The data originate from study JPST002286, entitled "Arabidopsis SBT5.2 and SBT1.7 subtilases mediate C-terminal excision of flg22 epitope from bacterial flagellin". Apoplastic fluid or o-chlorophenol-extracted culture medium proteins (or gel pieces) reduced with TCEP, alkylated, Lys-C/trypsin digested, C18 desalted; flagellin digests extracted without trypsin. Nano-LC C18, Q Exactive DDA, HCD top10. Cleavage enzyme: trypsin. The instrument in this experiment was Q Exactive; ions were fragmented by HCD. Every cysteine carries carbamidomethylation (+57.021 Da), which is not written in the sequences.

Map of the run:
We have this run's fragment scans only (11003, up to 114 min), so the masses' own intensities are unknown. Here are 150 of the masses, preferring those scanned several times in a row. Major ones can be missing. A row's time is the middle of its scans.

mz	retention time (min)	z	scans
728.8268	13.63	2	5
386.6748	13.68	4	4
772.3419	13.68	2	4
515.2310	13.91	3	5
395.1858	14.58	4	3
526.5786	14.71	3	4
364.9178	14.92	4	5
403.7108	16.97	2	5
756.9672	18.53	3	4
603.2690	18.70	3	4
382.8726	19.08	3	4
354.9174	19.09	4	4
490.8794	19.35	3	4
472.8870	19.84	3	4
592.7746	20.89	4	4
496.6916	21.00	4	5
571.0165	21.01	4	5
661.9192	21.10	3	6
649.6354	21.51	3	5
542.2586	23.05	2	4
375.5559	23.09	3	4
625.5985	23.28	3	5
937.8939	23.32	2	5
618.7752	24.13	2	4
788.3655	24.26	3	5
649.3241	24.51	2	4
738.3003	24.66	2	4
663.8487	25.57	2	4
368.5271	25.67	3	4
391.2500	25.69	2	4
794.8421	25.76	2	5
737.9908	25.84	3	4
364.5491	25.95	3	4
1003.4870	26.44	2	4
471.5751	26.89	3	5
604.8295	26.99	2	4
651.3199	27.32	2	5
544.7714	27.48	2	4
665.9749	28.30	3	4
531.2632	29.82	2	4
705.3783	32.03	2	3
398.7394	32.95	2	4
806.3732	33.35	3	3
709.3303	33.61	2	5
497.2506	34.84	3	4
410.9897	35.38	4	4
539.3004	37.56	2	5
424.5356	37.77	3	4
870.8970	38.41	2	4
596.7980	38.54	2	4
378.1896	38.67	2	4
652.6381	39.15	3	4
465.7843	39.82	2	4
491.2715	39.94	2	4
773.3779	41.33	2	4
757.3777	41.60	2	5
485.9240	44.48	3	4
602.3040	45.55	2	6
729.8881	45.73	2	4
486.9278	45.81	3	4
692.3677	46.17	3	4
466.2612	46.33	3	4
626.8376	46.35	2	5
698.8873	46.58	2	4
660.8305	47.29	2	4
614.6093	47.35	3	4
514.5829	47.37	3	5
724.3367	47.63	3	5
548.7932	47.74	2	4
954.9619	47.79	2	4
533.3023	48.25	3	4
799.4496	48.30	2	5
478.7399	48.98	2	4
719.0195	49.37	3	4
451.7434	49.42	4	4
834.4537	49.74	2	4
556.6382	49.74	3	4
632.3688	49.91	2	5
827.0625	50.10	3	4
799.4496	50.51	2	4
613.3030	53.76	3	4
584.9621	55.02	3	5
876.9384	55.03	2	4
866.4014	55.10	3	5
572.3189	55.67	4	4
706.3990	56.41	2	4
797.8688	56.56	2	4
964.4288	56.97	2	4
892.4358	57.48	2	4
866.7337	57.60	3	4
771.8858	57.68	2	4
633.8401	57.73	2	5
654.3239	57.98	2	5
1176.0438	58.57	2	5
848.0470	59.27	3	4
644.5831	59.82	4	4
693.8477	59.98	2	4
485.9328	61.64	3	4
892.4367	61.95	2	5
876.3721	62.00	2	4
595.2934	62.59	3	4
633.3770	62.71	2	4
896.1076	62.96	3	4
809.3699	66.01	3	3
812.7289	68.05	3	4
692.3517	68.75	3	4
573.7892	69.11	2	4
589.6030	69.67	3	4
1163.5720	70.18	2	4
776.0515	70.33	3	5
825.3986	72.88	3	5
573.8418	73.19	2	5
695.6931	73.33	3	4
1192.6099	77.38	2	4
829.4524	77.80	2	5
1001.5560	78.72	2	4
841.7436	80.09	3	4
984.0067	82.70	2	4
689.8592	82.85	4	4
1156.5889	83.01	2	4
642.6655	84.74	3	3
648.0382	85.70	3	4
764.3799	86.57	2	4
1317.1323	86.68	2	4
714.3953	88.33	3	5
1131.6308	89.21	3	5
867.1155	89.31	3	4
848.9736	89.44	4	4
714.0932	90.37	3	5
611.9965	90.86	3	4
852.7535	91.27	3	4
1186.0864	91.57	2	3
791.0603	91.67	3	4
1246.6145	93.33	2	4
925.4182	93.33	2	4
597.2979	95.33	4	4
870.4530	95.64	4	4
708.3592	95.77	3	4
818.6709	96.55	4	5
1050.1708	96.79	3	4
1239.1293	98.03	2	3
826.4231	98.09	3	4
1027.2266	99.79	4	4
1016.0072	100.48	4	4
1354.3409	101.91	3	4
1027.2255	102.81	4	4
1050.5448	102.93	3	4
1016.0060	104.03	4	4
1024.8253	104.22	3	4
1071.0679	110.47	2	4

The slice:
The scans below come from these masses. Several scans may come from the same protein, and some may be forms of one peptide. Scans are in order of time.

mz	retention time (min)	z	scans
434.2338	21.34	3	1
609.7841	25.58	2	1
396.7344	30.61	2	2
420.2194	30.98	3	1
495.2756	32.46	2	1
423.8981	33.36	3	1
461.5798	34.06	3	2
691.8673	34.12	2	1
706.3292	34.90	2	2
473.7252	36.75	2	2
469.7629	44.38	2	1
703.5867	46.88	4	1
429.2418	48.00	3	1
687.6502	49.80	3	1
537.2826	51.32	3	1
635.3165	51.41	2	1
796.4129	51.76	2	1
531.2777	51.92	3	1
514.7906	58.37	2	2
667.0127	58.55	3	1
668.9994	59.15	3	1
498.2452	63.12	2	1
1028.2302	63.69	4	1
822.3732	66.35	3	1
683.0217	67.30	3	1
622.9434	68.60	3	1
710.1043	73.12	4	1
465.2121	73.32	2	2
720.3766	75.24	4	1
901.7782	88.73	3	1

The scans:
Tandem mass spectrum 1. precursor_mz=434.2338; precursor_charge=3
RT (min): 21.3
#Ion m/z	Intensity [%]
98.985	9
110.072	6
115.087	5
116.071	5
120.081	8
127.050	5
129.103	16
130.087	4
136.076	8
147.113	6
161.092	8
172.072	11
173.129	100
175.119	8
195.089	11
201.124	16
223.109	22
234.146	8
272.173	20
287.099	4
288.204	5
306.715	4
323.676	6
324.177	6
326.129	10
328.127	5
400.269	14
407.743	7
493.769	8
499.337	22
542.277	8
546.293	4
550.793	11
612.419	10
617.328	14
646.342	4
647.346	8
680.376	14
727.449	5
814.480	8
Candidates:
* SLNGDSDIVKPR	almost certain, 99%
Protein: GDP-mannose 4,6 dehydratase 1 (GMD1, Q9SNY3, Arabidopsis thaliana)
Peak assignments: {"172.072": "int(NG)", "173.129": "a2", "175.119": "y1", "201.124": "b2", "272.173": "y2", "287.099": "int(NGD)", "306.715": "y5²⁺", "400.269": "y3", "407.743": "y7²⁺", "493.769": "y9²⁺", "499.337": "y4", "542.277": "y10-NH3²⁺", "550.793": "y10²⁺", "612.419": "y5", "727.449": "y6", "814.480": "y7"}

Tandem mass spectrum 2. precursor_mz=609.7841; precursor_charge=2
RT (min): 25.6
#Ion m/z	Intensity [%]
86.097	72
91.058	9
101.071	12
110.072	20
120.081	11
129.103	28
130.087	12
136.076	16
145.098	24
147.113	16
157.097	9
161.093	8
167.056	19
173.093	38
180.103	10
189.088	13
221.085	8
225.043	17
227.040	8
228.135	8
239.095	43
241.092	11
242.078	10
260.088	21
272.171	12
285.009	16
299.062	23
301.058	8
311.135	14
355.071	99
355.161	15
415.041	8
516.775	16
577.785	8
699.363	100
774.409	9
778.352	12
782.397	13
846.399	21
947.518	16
Candidates:
* DGSIM(+15.99)PACVPR	highly likely, 90%
Protein: Uncharacterized GPI-anchored protein At3g06035 (At3g06035, Q84MC0, Arabidopsis thaliana)
Peak assignments: {"86.097": "L/I immonium", "242.078": "b3-H2O", "260.088": "b3", "272.171": "y2", "355.161": "b4-H2O", "577.785": "prec-CH4SO²⁺", "699.363": "y6", "782.397": "y7-CH4SO", "846.399": "y7"}

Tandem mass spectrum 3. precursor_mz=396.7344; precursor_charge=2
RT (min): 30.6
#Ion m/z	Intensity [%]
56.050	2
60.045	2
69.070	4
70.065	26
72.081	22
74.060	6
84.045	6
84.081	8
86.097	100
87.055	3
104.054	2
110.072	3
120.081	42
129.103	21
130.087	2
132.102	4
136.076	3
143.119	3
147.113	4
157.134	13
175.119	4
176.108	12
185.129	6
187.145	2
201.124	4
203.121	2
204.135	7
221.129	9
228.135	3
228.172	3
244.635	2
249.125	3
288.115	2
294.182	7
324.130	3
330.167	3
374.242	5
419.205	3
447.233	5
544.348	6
Candidates:
* FTGIGIGK	highly likely, 95%
Protein: Uncharacterized GPI-anchored protein At3g06035 (At3g06035, Q84MC0, Arabidopsis thaliana)
Peak assignments: {"74.060": "T immonium", "84.081": "K-NH3 immonium", "86.097": "L/I immonium", "120.081": "F immonium", "129.103": "y1-H2O", "130.087": "y1-NH3", "147.113": "y1", "204.135": "y2", "221.129": "a2", "228.135": "int(GIG)", "249.125": "b2", "374.242": "y4", "544.348": "y6"}

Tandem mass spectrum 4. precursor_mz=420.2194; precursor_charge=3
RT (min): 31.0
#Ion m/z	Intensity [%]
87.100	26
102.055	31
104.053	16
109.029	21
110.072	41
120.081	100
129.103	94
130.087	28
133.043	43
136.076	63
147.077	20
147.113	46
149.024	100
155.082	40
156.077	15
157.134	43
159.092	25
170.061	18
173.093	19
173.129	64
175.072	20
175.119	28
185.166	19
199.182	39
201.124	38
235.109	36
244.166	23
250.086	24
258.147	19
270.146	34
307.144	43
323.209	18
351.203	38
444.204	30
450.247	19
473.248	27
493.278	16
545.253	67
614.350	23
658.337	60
Candidates:
* EAISSIITHCK	almost certain, 99%
Protein: Large ribosomal subunit protein uL1x (RPL10AC, P59231, Arabidopsis thaliana)
Peak assignments: {"102.055": "a1", "110.072": "H immonium", "129.103": "y1-H2O", "130.087": "y1-NH3", "133.043": "C(cam) immonium", "147.113": "y1", "173.093": "a2", "307.144": "y2", "444.204": "y3", "473.248": "y8²⁺", "545.253": "y4", "658.337": "y5"}

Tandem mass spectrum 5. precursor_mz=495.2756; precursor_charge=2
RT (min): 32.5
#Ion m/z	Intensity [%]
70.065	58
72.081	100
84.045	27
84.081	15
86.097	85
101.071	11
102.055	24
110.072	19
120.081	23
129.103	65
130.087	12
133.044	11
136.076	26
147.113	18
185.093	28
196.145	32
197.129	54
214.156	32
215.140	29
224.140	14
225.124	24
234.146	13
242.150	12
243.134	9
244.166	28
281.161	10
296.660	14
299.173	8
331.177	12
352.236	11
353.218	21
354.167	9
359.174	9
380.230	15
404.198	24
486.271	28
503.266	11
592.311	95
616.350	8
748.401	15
Candidates:
* QLGVPGGFSK	almost certain, 99%
Protein: DUF4197 domain-containing protein (PSPTO_1518, Q886Q9, Pseudomonas syringae)
Peak assignments: {"70.065": "P immonium", "72.081": "V immonium", "84.045": "Q-NH3 immonium", "84.081": "K-NH3 immonium", "86.097": "L/I immonium", "101.071": "a1", "120.081": "F immonium", "129.103": "y1-H2O", "130.087": "y1-NH3", "147.113": "y1", "197.129": "int(VP)", "214.156": "a2", "224.140": "b2-H2O", "225.124": "b2-NH3", "234.146": "y2", "242.150": "b2", "281.161": "b3-H2O", "296.660": "y6²⁺", "299.173": "b3", "359.174": "int(PGGF)", "380.230": "b4-H2O", "486.271": "prec-H2O²⁺", "592.311": "y6", "748.401": "y8"}

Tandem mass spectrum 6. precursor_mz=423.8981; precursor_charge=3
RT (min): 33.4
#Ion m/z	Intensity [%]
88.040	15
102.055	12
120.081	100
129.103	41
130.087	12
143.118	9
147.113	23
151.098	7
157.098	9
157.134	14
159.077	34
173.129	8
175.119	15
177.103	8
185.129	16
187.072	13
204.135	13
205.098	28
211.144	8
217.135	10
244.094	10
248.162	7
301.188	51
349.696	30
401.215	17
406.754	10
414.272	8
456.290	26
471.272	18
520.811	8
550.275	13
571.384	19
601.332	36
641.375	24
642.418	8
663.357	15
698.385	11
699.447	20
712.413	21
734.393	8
Candidates:
* NDEVRIELPGK	almost certain, 99%
Protein: DUF4197 domain-containing protein (PSPTO_1518, Q886Q9, Pseudomonas syringae)
Peak assignments: {"88.040": "D immonium", "102.055": "E immonium", "129.103": "y1-H2O", "130.087": "y1-NH3", "147.113": "y1", "151.098": "y3²⁺", "204.135": "y2", "301.188": "y3", "406.754": "y7²⁺", "414.272": "y4", "456.290": "y8²⁺", "520.811": "y9²⁺"}

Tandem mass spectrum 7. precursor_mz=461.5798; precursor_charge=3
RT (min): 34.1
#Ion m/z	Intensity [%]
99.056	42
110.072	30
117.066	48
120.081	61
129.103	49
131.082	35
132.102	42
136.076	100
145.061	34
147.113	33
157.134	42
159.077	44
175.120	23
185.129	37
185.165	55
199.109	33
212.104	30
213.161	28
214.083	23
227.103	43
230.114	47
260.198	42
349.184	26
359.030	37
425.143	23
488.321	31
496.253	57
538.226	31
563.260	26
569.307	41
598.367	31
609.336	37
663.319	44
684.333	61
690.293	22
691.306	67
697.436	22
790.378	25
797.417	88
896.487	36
Candidates:
* GSSAALVLDGHDLK	almost certain, 99%
Protein: Puromycin-sensitive aminopeptidase (MPA1, Q8H0S9, Arabidopsis thaliana)
Peak assignments: {"110.072": "H immonium", "117.066": "a2", "129.103": "y1-H2O", "145.061": "b2", "147.113": "y1", "212.104": "int(SAA-H2O)", "214.083": "b3-H2O", "230.114": "int(SAA)", "260.198": "y2", "425.143": "int(DGHD)", "569.307": "y5", "684.333": "y6", "797.417": "y7", "896.487": "y8"}

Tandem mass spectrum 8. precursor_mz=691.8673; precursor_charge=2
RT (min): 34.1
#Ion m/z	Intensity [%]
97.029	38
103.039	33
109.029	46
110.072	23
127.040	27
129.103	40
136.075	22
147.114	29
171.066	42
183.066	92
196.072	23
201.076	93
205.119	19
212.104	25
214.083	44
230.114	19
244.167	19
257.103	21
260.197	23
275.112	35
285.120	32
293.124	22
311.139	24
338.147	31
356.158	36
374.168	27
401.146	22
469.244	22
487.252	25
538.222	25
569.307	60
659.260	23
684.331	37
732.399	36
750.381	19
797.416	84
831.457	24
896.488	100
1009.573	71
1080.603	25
The same neutral mass as scan 7, at another charge and at about the same time. Shared peaks include that scan's y1, y2, y5, y6, y7 and y8.
Candidates:
* GSSAALVLDGHDLK	almost certain, 99%
Protein: Puromycin-sensitive aminopeptidase (MPA1, Q8H0S9, Arabidopsis thaliana)
Peak assignments: {"110.072": "H immonium", "129.103": "y1-H2O", "147.114": "y1", "212.104": "int(SAA-H2O)", "214.083": "b3-H2O", "230.114": "int(SAA)", "260.197": "y2", "285.120": "b4-H2O", "356.158": "b5-H2O", "374.168": "b5", "469.244": "b6-H2O", "487.252": "b6", "569.307": "y5", "684.331": "y6", "797.416": "y7", "896.488": "y8", "1009.573": "y9", "1080.603": "y10"}

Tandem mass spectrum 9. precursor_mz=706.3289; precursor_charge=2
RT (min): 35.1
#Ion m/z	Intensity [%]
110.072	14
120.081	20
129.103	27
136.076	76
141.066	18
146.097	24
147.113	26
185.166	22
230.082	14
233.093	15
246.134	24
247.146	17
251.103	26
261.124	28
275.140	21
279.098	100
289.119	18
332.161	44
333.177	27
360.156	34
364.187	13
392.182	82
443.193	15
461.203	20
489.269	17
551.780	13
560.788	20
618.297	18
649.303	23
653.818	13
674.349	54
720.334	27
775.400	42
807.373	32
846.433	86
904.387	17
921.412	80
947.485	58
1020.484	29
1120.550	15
Candidates:
* YDLVNSACGVADK	almost certain, 99%
Protein: Non-specific lipid transfer protein GPI-anchored 33 (LTPG33, O49645, Arabidopsis thaliana)
Peak assignments: {"129.103": "y1-H2O", "136.076": "Y immonium", "147.113": "y1", "251.103": "a2", "279.098": "b2", "333.177": "y3", "364.187": "a3", "392.182": "b3", "461.203": "y9²⁺", "489.269": "y5", "649.303": "y6", "720.334": "y7", "807.373": "y8", "904.387": "y9-NH3", "921.412": "y9", "1020.484": "y10"}

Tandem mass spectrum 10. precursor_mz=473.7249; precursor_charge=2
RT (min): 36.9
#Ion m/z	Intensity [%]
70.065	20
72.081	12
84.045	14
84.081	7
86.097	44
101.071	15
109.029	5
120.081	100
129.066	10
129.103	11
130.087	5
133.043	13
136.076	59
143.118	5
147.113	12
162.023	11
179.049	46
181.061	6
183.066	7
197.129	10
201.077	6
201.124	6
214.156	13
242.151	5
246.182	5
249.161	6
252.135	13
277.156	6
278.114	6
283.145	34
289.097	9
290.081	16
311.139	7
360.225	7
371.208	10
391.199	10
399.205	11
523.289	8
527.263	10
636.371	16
Candidates:
* QLPPGFQC	highly likely, 90%
Protein: hypothetical protein (At1g12090, A0A178W1A4, Arabidopsis thaliana)
Peak assignments: {"70.065": "P immonium", "84.045": "Q-NH3 immonium", "86.097": "L/I immonium", "101.071": "a1", "120.081": "F immonium", "133.043": "C(cam) immonium", "179.049": "y1", "214.156": "a2", "242.151": "b2", "252.135": "int(PPG)", "289.097": "y2-H2O", "290.081": "y2-NH3", "399.205": "int(PPGF)", "527.263": "int(PPGFQ)"}

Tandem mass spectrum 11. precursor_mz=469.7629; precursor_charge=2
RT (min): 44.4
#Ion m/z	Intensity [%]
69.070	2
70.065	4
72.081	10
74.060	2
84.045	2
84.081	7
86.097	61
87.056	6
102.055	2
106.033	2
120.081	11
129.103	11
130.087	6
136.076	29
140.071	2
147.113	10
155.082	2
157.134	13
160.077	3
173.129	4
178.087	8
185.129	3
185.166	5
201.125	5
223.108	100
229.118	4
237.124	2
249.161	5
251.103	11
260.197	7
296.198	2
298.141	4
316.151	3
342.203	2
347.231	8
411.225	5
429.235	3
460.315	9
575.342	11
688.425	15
Candidates:
* SYIDLSLK	almost certain, 99%
Protein: Trehalase (TRE1, Q9SU50, Arabidopsis thaliana)
Peak assignments: {"84.081": "K-NH3 immonium", "86.097": "L/I immonium", "129.103": "y1-H2O", "130.087": "y1-NH3", "136.076": "Y immonium", "147.113": "y1", "173.129": "int(LS-CO)", "201.125": "int(LS)", "223.108": "a2", "229.118": "int(ID)", "251.103": "b2", "260.197": "y2", "298.141": "int(DLS-H2O)", "316.151": "int(DLS)", "342.203": "int(IDL)", "347.231": "y3", "429.235": "int(IDLS)", "460.315": "y4", "575.342": "y5", "688.425": "y6"}

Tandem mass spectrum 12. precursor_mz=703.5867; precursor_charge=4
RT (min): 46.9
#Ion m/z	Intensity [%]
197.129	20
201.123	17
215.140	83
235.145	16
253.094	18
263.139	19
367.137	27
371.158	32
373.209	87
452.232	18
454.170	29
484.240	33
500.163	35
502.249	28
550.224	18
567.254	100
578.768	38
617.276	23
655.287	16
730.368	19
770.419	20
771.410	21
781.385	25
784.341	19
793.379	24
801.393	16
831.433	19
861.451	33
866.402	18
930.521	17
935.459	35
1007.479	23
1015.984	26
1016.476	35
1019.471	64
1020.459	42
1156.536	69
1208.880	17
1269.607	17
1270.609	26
Candidates:
* TILSNHDPGFGSGSATIHSMALDEPEK	highly likely, 90%
Protein: Amine oxidase [copper-containing] gamma 1 (CuAOgamma1, Q8H1H9, Arabidopsis thaliana)
Peak assignments: {"197.129": "b2-H2O", "201.123": "int(LS)", "215.140": "b2", "253.094": "int(HD)", "367.137": "int(NHD)", "373.209": "y3", "454.170": "int(SNHD)", "484.240": "y4-H2O", "502.249": "y4", "578.768": "y10²⁺", "617.276": "y5", "730.368": "y6", "781.385": "b7", "793.379": "y15²⁺", "801.393": "y7", "866.402": "y25³⁺", "935.459": "b9", "1015.984": "y20²⁺", "1019.471": "y9", "1156.536": "y10", "1269.607": "y11"}

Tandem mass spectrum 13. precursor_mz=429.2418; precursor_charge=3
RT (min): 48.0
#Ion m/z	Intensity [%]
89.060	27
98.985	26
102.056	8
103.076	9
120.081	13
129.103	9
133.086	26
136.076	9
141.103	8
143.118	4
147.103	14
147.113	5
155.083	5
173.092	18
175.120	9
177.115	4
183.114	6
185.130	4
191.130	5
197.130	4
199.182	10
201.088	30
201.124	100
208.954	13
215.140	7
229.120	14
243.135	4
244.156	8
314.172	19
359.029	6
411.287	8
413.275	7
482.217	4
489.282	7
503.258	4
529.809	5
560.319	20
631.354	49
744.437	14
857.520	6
Candidates:
* DLAELIAAGREK	almost certain, 99%
Protein: Large ribosomal subunit protein P2y (RPP2B, Q9SLF7, Arabidopsis thaliana) (or a close relative)
Peak assignments: {"102.056": "E immonium", "129.103": "y1-H2O", "147.113": "y1", "201.124": "a2", "229.120": "b2", "314.172": "int(LAE)", "489.282": "y4", "560.319": "y5", "631.354": "y6", "744.437": "y7", "857.520": "y8"}

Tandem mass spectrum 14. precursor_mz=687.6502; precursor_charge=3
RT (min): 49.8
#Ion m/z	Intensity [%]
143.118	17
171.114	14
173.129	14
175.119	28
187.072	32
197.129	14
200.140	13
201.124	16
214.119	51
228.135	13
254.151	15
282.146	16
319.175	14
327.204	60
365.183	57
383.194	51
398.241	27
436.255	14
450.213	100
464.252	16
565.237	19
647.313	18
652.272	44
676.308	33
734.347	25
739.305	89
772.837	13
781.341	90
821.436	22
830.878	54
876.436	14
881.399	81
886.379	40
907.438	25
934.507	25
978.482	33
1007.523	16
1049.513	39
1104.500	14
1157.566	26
Candidates:
* EGLTVFRDQEFSSDMGSR	almost certain, 99%
Protein: Puromycin-sensitive aminopeptidase (MPA1, Q8H0S9, Arabidopsis thaliana)
Peak assignments: {"143.118": "int(GL-CO)", "171.114": "int(GL)", "173.129": "int(TV-CO)", "175.119": "y1", "187.072": "b2", "201.124": "int(TV)", "282.146": "b3-H2O", "319.175": "y3", "383.194": "b4-H2O", "450.213": "y4", "565.237": "y5", "652.272": "y6", "739.305": "y7", "781.341": "y13²⁺", "830.878": "y14²⁺", "881.399": "y15²⁺", "886.379": "y8", "1157.566": "b10-H2O"}

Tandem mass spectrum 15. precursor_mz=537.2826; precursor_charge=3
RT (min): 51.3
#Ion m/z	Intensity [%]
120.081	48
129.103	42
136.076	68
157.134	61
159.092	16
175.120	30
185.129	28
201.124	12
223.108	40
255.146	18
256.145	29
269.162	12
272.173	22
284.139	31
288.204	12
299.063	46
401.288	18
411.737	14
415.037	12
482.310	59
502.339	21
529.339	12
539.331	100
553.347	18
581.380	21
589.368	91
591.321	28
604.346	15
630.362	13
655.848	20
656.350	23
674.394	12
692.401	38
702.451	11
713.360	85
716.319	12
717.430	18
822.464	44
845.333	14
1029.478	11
Candidates:
* ALDEWREEVPIPR	almost certain, 99%
Protein: Kelch repeat-containing protein At3g27220 (At3g27220, Q9LK31, Arabidopsis thaliana)
Peak assignments: {"157.134": "a2", "159.092": "W immonium", "175.120": "y1", "185.129": "b2", "255.146": "y2-NH3", "272.173": "y2", "482.310": "y4", "581.380": "y5", "591.321": "y9²⁺", "655.848": "y10²⁺", "656.350": "y10²⁺+i", "713.360": "y11²⁺"}

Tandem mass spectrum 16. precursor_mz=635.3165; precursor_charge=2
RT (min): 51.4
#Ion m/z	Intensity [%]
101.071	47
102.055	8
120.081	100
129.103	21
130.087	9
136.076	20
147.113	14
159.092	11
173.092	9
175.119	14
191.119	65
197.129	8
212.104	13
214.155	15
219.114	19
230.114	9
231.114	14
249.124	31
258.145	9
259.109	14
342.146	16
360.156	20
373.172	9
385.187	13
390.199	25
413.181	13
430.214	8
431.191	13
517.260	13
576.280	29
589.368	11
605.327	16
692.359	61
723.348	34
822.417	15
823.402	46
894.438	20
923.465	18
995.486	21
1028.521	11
Candidates:
* AFQTVFWNEK	almost certain, 99%
Protein: Trehalase (TRE1, Q9SU50, Arabidopsis thaliana)
Peak assignments: {"101.071": "Q immonium", "102.055": "E immonium", "120.081": "F immonium", "129.103": "y1-H2O", "130.087": "y1-NH3", "147.113": "y1", "159.092": "W immonium", "191.119": "a2", "212.104": "int(QT-H2O)", "219.114": "b2", "230.114": "int(QT)", "258.145": "y2-H2O", "373.172": "y3-NH3", "390.199": "y3", "430.214": "b4-H2O", "431.191": "b4-NH3", "517.260": "y8-H2O²⁺", "576.280": "y4", "723.348": "y5", "822.417": "y6", "923.465": "y7"}
Probably co-isolated: EFTAMSSELTR [z=2] - y1 175.119, y5 605.327, y6 692.359, y7 823.402, y8 894.438, y9 995.486

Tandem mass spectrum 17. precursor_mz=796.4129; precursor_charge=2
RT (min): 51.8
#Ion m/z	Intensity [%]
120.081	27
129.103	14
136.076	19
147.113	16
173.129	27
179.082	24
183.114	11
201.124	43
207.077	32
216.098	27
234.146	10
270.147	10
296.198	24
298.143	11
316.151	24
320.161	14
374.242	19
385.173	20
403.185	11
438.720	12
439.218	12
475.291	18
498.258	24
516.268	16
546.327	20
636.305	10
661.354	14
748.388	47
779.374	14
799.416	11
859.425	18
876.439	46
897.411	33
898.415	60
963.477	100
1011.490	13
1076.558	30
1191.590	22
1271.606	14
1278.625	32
Candidates:
* LSLSDLSQSDATGGLK	almost certain, 99%
Protein: DUF4197 domain-containing protein (PSPTO_1518, Q886Q9, Pseudomonas syringae)
Peak assignments: {"129.103": "y1-H2O", "147.113": "y1", "173.129": "a2", "183.114": "b2-H2O", "201.124": "b2", "216.098": "int(SQ)", "296.198": "b3-H2O", "298.143": "int(LSD-H2O)", "316.151": "int(LSD)", "374.242": "y4", "403.185": "int(SLSD)", "475.291": "y5", "498.258": "b5-H2O", "516.268": "b5", "546.327": "y6", "661.354": "y7", "748.388": "y8", "859.425": "y9-NH3", "876.439": "y9", "963.477": "y10", "1076.558": "y11", "1191.590": "y12", "1278.625": "y13"}

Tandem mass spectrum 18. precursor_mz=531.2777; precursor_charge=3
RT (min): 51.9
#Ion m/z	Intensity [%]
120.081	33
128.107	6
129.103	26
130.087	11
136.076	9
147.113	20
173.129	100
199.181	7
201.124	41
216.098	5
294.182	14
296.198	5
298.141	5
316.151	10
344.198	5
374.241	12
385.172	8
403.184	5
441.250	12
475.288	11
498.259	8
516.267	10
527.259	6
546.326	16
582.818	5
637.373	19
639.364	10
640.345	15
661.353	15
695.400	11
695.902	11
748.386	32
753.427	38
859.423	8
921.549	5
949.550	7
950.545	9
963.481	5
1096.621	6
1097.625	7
Same neutral mass as scan 17, in a different charge state and at about the same time. The peaks in common include that scan's b5, y1, y4, y5, y6, y7, y8 and y10.
Candidates:
* LSLSDLSQSDATGGLK	almost certain, 99%
Protein: DUF4197 domain-containing protein (PSPTO_1518, Q886Q9, Pseudomonas syringae)
Peak assignments: {"129.103": "y1-H2O", "130.087": "y1-NH3", "147.113": "y1", "173.129": "a2", "201.124": "b2", "216.098": "int(SQ)", "296.198": "b3-H2O", "298.141": "int(LSD-H2O)", "316.151": "int(LSD)", "374.241": "y4", "403.184": "int(SLSD)", "475.288": "y5", "498.259": "b5-H2O", "516.267": "b5", "546.326": "y6", "661.353": "y7", "748.386": "y8", "859.423": "y9-NH3", "963.481": "y10"}

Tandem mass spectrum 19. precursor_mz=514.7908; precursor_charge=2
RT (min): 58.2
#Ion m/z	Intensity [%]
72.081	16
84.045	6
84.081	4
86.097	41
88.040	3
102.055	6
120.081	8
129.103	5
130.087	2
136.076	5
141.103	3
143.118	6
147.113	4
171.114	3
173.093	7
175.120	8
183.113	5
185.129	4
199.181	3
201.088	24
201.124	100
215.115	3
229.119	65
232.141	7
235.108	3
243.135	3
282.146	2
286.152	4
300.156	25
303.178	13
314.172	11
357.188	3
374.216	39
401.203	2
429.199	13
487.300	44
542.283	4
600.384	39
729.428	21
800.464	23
Against scan 13, the neutral mass is about 257.14 Da lighter. The peaks in common include scan 13's b2. Shifted by that mass: scan 13's y4 to 232.141 (y2 here), y5 to 303.178 (y3 here), y6 to 374.216 (y4 here), y7 to 487.300 (y5 here), y8 to 600.384 (y6 here).
Candidates:
* DLAELIAAGR	almost certain, 99%
Protein: Large ribosomal subunit protein P2y (RPP2B, Q9SLF7, Arabidopsis thaliana) (or a close relative)
Peak assignments: {"84.045": "E-H2O immonium", "86.097": "L/I immonium", "88.040": "a1", "102.055": "E immonium", "173.093": "int(AE-CO)", "175.120": "y1", "185.129": "int(LA)", "201.088": "int(AE)", "201.124": "a2", "215.115": "y2-NH3", "229.119": "b2", "232.141": "y2", "243.135": "int(EL)", "282.146": "b3-H2O", "286.152": "y3-NH3", "300.156": "b3", "303.178": "y3", "314.172": "int(LAE)", "357.188": "y4-NH3", "374.216": "y4", "401.203": "a4", "429.199": "b4", "487.300": "y5", "542.283": "b5", "600.384": "y6", "729.428": "y7", "800.464": "y8"}

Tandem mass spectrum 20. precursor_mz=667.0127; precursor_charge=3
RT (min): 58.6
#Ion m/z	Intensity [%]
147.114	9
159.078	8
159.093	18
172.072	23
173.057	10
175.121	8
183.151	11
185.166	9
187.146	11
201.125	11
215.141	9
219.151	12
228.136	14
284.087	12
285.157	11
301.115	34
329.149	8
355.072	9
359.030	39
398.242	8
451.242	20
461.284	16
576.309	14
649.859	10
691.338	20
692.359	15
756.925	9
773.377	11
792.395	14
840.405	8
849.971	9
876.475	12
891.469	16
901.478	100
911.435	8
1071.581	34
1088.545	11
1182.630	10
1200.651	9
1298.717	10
Candidates:
* NGEWTIVQGLPIDDASRK	almost certain, 99%
Protein: Malate dehydrogenase 2, cytoplasmic (MDH2, P57106, Arabidopsis thaliana)
Peak assignments: {"147.114": "y1", "159.078": "int(AS)", "159.093": "W immonium", "172.072": "b2", "187.146": "int(TI-CO)", "215.141": "int(TI)", "228.136": "int(VQ)", "284.087": "b3-NH3", "285.157": "int(VQG)", "301.115": "b3", "398.242": "int(IVQG)", "451.242": "y8²⁺", "461.284": "y4", "576.309": "y5", "649.859": "y12²⁺", "691.338": "y6", "756.925": "y14²⁺", "849.971": "y15²⁺", "901.478": "y8", "911.435": "b8-NH3", "1071.581": "y10", "1298.717": "y12"}

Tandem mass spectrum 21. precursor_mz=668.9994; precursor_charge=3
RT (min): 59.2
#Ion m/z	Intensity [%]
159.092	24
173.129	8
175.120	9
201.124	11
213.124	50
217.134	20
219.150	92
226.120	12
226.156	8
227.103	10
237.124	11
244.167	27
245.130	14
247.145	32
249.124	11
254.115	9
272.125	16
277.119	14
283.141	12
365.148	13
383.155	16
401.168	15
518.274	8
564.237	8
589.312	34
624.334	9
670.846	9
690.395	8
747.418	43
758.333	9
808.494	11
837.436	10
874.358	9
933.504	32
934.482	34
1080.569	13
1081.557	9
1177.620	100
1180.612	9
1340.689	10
Candidates:
* VFESTTYPFWGGFNKPK	almost certain, 99%
Protein: non-specific serine/threonine protein kinase (C24_LOCUS1888, A0A5S9V131, Arabidopsis thaliana)
Peak assignments: {"159.092": "W immonium", "217.134": "int(PF-CO)", "219.150": "a2", "226.156": "y2-H2O", "244.167": "y2", "245.130": "int(PF)", "247.145": "b2", "249.124": "int(FE-CO)", "277.119": "int(FE)", "589.312": "y10²⁺", "670.846": "y11²⁺", "690.395": "y6", "747.418": "y7", "933.504": "y8", "1080.569": "y9", "1177.620": "y10", "1340.689": "y11"}

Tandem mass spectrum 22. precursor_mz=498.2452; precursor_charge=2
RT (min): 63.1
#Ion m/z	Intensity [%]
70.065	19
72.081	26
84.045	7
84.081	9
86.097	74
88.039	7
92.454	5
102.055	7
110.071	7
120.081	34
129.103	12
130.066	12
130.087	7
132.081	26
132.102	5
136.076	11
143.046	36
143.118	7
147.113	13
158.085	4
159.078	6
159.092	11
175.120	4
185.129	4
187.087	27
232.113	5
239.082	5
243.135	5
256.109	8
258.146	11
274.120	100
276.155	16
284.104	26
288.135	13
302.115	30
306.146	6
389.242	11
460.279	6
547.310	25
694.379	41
Candidates:
* DWFSALEK	almost certain, 99%
Protein: Nucleic acid-binding, OB-fold-like protein (At2g40660, Q93VB0, Arabidopsis thaliana)
Peak assignments: {"84.045": "E-H2O immonium", "84.081": "K-NH3 immonium", "86.097": "L/I immonium", "88.039": "a1", "102.055": "E immonium", "120.081": "F immonium", "129.103": "y1-H2O", "130.087": "y1-NH3", "147.113": "y1", "159.078": "int(SA)", "159.092": "W immonium", "185.129": "int(AL)", "243.135": "int(LE)", "258.146": "y2-H2O", "274.120": "a2", "276.155": "y2", "284.104": "b2-H2O", "288.135": "int(FSA-H2O)", "302.115": "b2", "306.146": "int(FSA)", "389.242": "y3", "460.279": "y4", "547.310": "y5", "694.379": "y6"}

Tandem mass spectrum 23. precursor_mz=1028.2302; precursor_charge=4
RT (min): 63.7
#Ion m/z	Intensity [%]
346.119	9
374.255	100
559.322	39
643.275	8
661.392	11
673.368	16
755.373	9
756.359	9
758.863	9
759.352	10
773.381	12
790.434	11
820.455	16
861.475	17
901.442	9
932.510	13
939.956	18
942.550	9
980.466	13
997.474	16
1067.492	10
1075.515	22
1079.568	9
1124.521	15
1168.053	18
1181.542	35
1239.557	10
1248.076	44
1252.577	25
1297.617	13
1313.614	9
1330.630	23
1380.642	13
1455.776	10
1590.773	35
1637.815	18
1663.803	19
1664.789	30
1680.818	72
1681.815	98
Candidates:
* SGATNTQLQDSINWVCGQGVDCKPIQAGGSCFNPSSLR	highly likely, 90%
Protein: glucan endo-1,3-beta-D-glucosidase (AXX17_At3g50020, A0A178VAF7, Arabidopsis thaliana)
Peak assignments: {"346.119": "int(CGQ)", "559.322": "y5", "643.275": "b7-NH3", "673.368": "y6", "755.373": "b8-H2O", "756.359": "b8-NH3", "773.381": "b8", "901.442": "b9", "939.956": "y17²⁺", "980.466": "y8", "997.474": "y18²⁺", "1067.492": "y9", "1075.515": "y20²⁺", "1124.521": "y10", "1168.053": "y22²⁺", "1181.542": "y11", "1239.557": "y23-NH3²⁺", "1248.076": "y23²⁺", "1252.577": "y12", "1297.617": "y24²⁺", "1313.614": "b13-NH3", "1330.630": "b13", "1380.642": "y13", "1590.773": "y15"}

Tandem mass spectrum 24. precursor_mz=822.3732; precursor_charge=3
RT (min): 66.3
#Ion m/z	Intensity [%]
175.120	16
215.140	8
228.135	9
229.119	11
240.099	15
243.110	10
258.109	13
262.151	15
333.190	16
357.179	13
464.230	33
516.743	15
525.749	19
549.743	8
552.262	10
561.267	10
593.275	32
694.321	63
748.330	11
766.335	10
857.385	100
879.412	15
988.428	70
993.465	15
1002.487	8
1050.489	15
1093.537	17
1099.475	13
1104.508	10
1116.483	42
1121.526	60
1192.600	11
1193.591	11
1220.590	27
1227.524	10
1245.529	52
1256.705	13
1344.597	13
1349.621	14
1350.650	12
Candidates:
* EYRDTTLNGAVEQMYTEMASR	almost certain, 99%
Protein: Large ribosomal subunit protein eL20y (RPL18AB, P51418, Arabidopsis thaliana) (or a close relative)
Peak assignments: {"175.120": "y1", "215.140": "int(TL)", "228.135": "int(LN)", "229.119": "int(VE)", "240.099": "int(EQ-H2O)", "243.110": "int(NGA)", "258.109": "int(EQ)", "262.151": "y2", "333.190": "y3", "357.179": "int(VEQ)", "464.230": "y4", "516.743": "b9-H2O²⁺", "525.749": "b9²⁺", "549.743": "y9-H2O²⁺", "552.262": "b10-H2O²⁺", "561.267": "b10²⁺", "593.275": "y5", "694.321": "y6", "748.330": "b6-H2O", "766.335": "b6", "857.385": "y7", "988.428": "y8", "993.465": "b8", "1050.489": "b9", "1093.537": "a10", "1104.508": "b10-NH3", "1116.483": "y9", "1121.526": "b10", "1192.600": "a11", "1220.590": "b11", "1227.524": "y10-H2O", "1245.529": "y10", "1344.597": "y11"}

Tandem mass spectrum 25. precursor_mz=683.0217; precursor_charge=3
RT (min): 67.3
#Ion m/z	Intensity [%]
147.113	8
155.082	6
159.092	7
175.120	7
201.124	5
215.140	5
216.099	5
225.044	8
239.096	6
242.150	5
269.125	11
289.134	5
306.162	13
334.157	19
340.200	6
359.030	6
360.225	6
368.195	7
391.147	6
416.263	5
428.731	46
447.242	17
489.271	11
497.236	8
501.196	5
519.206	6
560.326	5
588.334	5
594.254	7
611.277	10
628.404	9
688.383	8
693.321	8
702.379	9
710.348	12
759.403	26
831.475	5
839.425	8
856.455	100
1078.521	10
Candidates:
* WFLLQSTSDIPGNVENVK	almost certain, 99%
Protein: Puromycin-sensitive aminopeptidase (MPA1, Q8H0S9, Arabidopsis thaliana)
Peak assignments: {"147.113": "y1", "155.082": "int(PG)", "159.092": "W immonium", "216.099": "int(QS)", "242.150": "int(LQ)", "269.125": "int(PGN)", "306.162": "a2", "334.157": "b2", "360.225": "y3", "368.195": "int(PGNV)", "391.147": "int(STSD)", "428.731": "y8²⁺", "447.242": "b3", "489.271": "y4", "497.236": "int(PGNVE)", "560.326": "b4", "588.334": "y5", "611.277": "int(PGNVEN)", "688.383": "b5", "702.379": "y6", "759.403": "y7", "839.425": "y8-NH3", "856.455": "y8", "1078.521": "b9"}

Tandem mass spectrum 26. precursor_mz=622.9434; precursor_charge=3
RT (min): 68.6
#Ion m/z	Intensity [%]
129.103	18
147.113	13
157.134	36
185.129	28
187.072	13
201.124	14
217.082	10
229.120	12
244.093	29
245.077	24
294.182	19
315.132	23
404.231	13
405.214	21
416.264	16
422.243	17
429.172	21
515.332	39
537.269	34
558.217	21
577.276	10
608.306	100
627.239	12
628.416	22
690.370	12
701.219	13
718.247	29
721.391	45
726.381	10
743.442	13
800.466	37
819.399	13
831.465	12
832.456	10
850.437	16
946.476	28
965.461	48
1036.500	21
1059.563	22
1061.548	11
Candidates:
* NENAECLADEIADQFK	almost certain, 99%
Protein: Uncharacterized GPI-anchored protein At3g06035 (At3g06035, Q84MC0, Arabidopsis thaliana)
Peak assignments: {"129.103": "y1-H2O", "147.113": "y1", "157.134": "int(LA-CO)", "185.129": "int(LA)", "187.072": "int(AD)", "217.082": "int(DE-CO)", "244.093": "b2", "245.077": "int(DE)", "294.182": "y2", "315.132": "int(ENA)", "404.231": "y3-H2O", "405.214": "y3-NH3", "422.243": "y3", "429.172": "b4", "537.269": "y4", "558.217": "b5", "608.306": "y5", "701.219": "b6-NH3", "718.247": "b6", "721.391": "y6", "850.437": "y7", "965.461": "y8", "1036.500": "y9"}

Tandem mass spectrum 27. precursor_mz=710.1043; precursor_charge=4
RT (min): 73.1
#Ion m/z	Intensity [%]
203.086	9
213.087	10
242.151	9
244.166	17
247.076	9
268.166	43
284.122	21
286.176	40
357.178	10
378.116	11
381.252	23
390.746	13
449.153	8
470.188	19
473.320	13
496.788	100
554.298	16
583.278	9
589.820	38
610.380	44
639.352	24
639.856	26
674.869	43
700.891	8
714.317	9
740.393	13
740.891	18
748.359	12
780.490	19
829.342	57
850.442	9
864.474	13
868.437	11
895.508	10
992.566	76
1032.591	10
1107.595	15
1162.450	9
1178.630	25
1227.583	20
Candidates:
* AITLPGEGEIMDMMAVADPDAVHAVRK	almost certain, 99%
Protein: Puromycin-sensitive aminopeptidase (MPA1, Q8H0S9, Arabidopsis thaliana)
Peak assignments: {"203.086": "int(MA)", "213.087": "int(DP)", "242.151": "int(AVA)", "247.076": "int(MD)", "268.166": "b3-H2O", "284.122": "int(PGE)", "286.176": "b3", "357.178": "int(AVAD)", "378.116": "int(MDM)", "381.252": "b4-H2O", "390.746": "y7²⁺", "449.153": "int(DMMA)", "470.188": "int(PGEGE)", "473.320": "y4", "496.788": "y9²⁺", "554.298": "y10²⁺", "583.278": "int(PGEGEI)", "589.820": "y11²⁺", "610.380": "y5", "639.352": "y12²⁺", "639.856": "y12²⁺+i", "674.869": "y13²⁺", "740.393": "y14²⁺", "740.891": "y14²⁺+i", "780.490": "y7", "850.442": "b9-H2O", "868.437": "b9", "895.508": "y8", "992.566": "y9", "1107.595": "y10", "1178.630": "y11", "1227.583": "b12"}

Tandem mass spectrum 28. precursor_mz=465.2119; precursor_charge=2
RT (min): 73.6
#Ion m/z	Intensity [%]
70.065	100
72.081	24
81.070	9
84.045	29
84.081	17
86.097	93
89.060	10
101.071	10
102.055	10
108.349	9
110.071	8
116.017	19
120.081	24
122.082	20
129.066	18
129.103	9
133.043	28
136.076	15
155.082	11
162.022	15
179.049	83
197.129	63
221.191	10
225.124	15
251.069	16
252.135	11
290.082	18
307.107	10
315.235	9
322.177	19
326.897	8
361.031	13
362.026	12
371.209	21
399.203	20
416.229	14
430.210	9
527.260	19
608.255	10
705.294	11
Candidates:
* (-17.03)-QLPPGFQC	almost certain, 99%
Protein: hypothetical protein (At1g12090, A0A178W1A4, Arabidopsis thaliana)
Peak assignments: {"70.065": "P immonium", "84.045": "a1", "86.097": "L/I immonium", "101.071": "Q immonium", "120.081": "F immonium", "133.043": "C(cam) immonium", "155.082": "int(PG)", "179.049": "y1", "197.129": "a2", "225.124": "b2", "252.135": "int(PPG)", "290.082": "y2-NH3", "307.107": "y2", "322.177": "b3", "399.203": "int(PPGF)", "430.210": "int(PGFQ)", "527.260": "int(PPGFQ)", "608.255": "y5", "705.294": "y6"}

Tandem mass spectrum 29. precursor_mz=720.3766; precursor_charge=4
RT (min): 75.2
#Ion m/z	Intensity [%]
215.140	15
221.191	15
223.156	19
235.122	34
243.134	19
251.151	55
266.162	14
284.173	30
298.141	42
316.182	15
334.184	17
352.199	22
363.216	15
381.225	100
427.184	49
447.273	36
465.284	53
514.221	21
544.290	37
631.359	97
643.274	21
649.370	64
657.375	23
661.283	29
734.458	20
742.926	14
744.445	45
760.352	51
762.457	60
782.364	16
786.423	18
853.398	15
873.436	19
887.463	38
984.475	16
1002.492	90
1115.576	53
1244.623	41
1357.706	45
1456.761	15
Candidates:
* HLTLPSLPAEESFVLEIDTEIYPHK	almost certain, 99%
Protein: Puromycin-sensitive aminopeptidase (MPA1, Q8H0S9, Arabidopsis thaliana)
Peak assignments: {"215.140": "int(LT)", "223.156": "a2", "235.122": "int(PH)", "243.134": "int(LE)", "251.151": "b2", "266.162": "y2-H2O", "284.173": "y2", "298.141": "int(PAE)", "316.182": "b6-H2O²⁺", "352.199": "b3", "363.216": "y3-H2O", "381.225": "y3", "427.184": "int(PAEE)", "447.273": "b4-H2O", "465.284": "b4", "544.290": "y4", "631.359": "b6-H2O", "649.370": "b6", "657.375": "y5", "661.283": "int(PAEESF)", "734.458": "a7", "744.445": "b7-H2O", "762.457": "b7", "786.423": "y6", "887.463": "y7", "984.475": "y8-H2O", "1002.492": "y8", "1115.576": "y9", "1244.623": "y10", "1357.706": "y11", "1456.761": "y12"}

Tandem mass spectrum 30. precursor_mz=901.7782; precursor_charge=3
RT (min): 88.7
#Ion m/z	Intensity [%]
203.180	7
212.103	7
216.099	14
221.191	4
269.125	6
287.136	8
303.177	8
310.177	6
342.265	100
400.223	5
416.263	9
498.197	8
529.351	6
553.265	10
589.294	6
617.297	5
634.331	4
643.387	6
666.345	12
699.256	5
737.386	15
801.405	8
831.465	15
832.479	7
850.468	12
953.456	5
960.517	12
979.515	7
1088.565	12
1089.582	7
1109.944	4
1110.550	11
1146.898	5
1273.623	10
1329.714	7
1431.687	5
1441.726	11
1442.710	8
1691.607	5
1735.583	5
Candidates:
* NTALAYLASLEDPAYMELALNEYK	almost certain, 99%
Protein: Puromycin-sensitive aminopeptidase (MPA1, Q8H0S9, Arabidopsis thaliana)
Peak assignments: {"216.099": "b2", "269.125": "b3-H2O", "287.136": "b3", "310.177": "y2", "400.223": "b4", "553.265": "y4", "617.297": "b6-NH3", "634.331": "b6", "666.345": "y5", "737.386": "y6", "801.405": "b8-NH3", "850.468": "y7", "979.515": "y8", "1110.550": "y9", "1273.623": "y10", "1441.726": "y12"}

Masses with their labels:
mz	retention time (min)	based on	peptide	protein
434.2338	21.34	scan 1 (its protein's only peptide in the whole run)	SLNGDSDIVKPR	GMD1 (rests on one peptide)
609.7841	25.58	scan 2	DGSIM(+15.99)PACVPR	At3g06035
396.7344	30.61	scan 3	FTGIGIGK	At3g06035
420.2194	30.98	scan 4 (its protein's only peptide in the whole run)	EAISSIITHCK	RPL10AC (rests on one peptide)
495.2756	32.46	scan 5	QLGVPGGFSK	DUF4197 domain-containing protein (Q886Q9)
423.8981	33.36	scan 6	NDEVRIELPGK	DUF4197 domain-containing protein (Q886Q9)
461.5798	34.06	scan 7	GSSAALVLDGHDLK	MPA1
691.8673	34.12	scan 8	GSSAALVLDGHDLK	MPA1
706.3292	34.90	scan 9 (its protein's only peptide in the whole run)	YDLVNSACGVADK	LTPG33 (rests on one peptide)
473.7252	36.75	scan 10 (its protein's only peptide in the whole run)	QLPPGFQC	hypothetical protein (A0A178W1A4) (rests on one peptide)
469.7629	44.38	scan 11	SYIDLSLK	TRE1
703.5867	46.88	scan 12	TILSNHDPGFGSGSATIHSMALDEPEK	CuAOgamma1
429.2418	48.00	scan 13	DLAELIAAGREK	RPP2B (or a close relative)
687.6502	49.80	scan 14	EGLTVFRDQEFSSDMGSR	MPA1
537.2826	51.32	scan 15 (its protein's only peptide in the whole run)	ALDEWREEVPIPR	At3g27220 (rests on one peptide)
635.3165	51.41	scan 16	AFQTVFWNEK	TRE1
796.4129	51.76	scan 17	LSLSDLSQSDATGGLK	DUF4197 domain-containing protein (Q886Q9)
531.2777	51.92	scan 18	LSLSDLSQSDATGGLK	DUF4197 domain-containing protein (Q886Q9)
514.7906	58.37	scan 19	DLAELIAAGR	RPP2B (or a close relative)
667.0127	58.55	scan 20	NGEWTIVQGLPIDDASRK	MDH2
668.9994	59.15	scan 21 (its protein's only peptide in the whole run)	VFESTTYPFWGGFNKPK	non-specific serine/threonine protein kinase (A0A5S9V131) (rests on one peptide)
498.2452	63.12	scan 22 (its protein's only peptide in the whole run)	DWFSALEK	Nucleic acid-binding, OB-fold-like protein (Q93VB0) (rests on one peptide)
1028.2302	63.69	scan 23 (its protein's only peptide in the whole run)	SGATNTQLQDSINWVCGQGVDCKPIQAGGSCFNPSSLR	glucan endo-1,3-beta-D-glucosidase (A0A178VAF7) (rests on one peptide)
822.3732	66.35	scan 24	EYRDTTLNGAVEQMYTEMASR	RPL18AB (or a close relative)
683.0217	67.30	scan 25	WFLLQSTSDIPGNVENVK	MPA1
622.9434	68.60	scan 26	NENAECLADEIADQFK	At3g06035
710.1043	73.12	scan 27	AITLPGEGEIMDMMAVADPDAVHAVRK	MPA1
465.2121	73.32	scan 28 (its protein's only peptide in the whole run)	(-17.03)-QLPPGFQC	hypothetical protein (A0A178W1A4) (rests on one peptide)
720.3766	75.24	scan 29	HLTLPSLPAEESFVLEIDTEIYPHK	MPA1
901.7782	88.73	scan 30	NTALAYLASLEDPAYMELALNEYK	MPA1

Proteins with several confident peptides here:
- Scans 2, 3 and 26: 3 peptides of Uncharacterized GPI-anchored protein At3g06035 (At3g06035, Q84MC0, Arabidopsis thaliana). These scans cover residues 51-66, 105-115 and 139-146 of its 200 residues.
- Scans 5, 6, 17 and 18: 3 peptides of DUF4197 domain-containing protein (PSPTO_1518, Q886Q9, Pseudomonas syringae). These scans cover residues 24-39 and 52-72 of its 229 residues.
- Scans 7, 8, 14, 25, 27, 29 and 30: 6 peptides of Puromycin-sensitive aminopeptidase (MPA1, Q8H0S9, Arabidopsis thaliana). These scans cover residues 47-60, 82-106, 324-341, 628-654, 695-718 and 762-779 of its 883 residues.
- Scans 11 and 16: 2 peptides of Trehalase (TRE1, Q9SU50, Arabidopsis thaliana). These scans cover residues 105-112 and 442-451 of its 626 residues.
- Scans 13 and 19: 2 peptides of Large ribosomal subunit protein P2y (RPP2B, Q9SLF7, Arabidopsis thaliana). These scans cover residues 50-61 of its 115 residues. Each could also come from a close relative.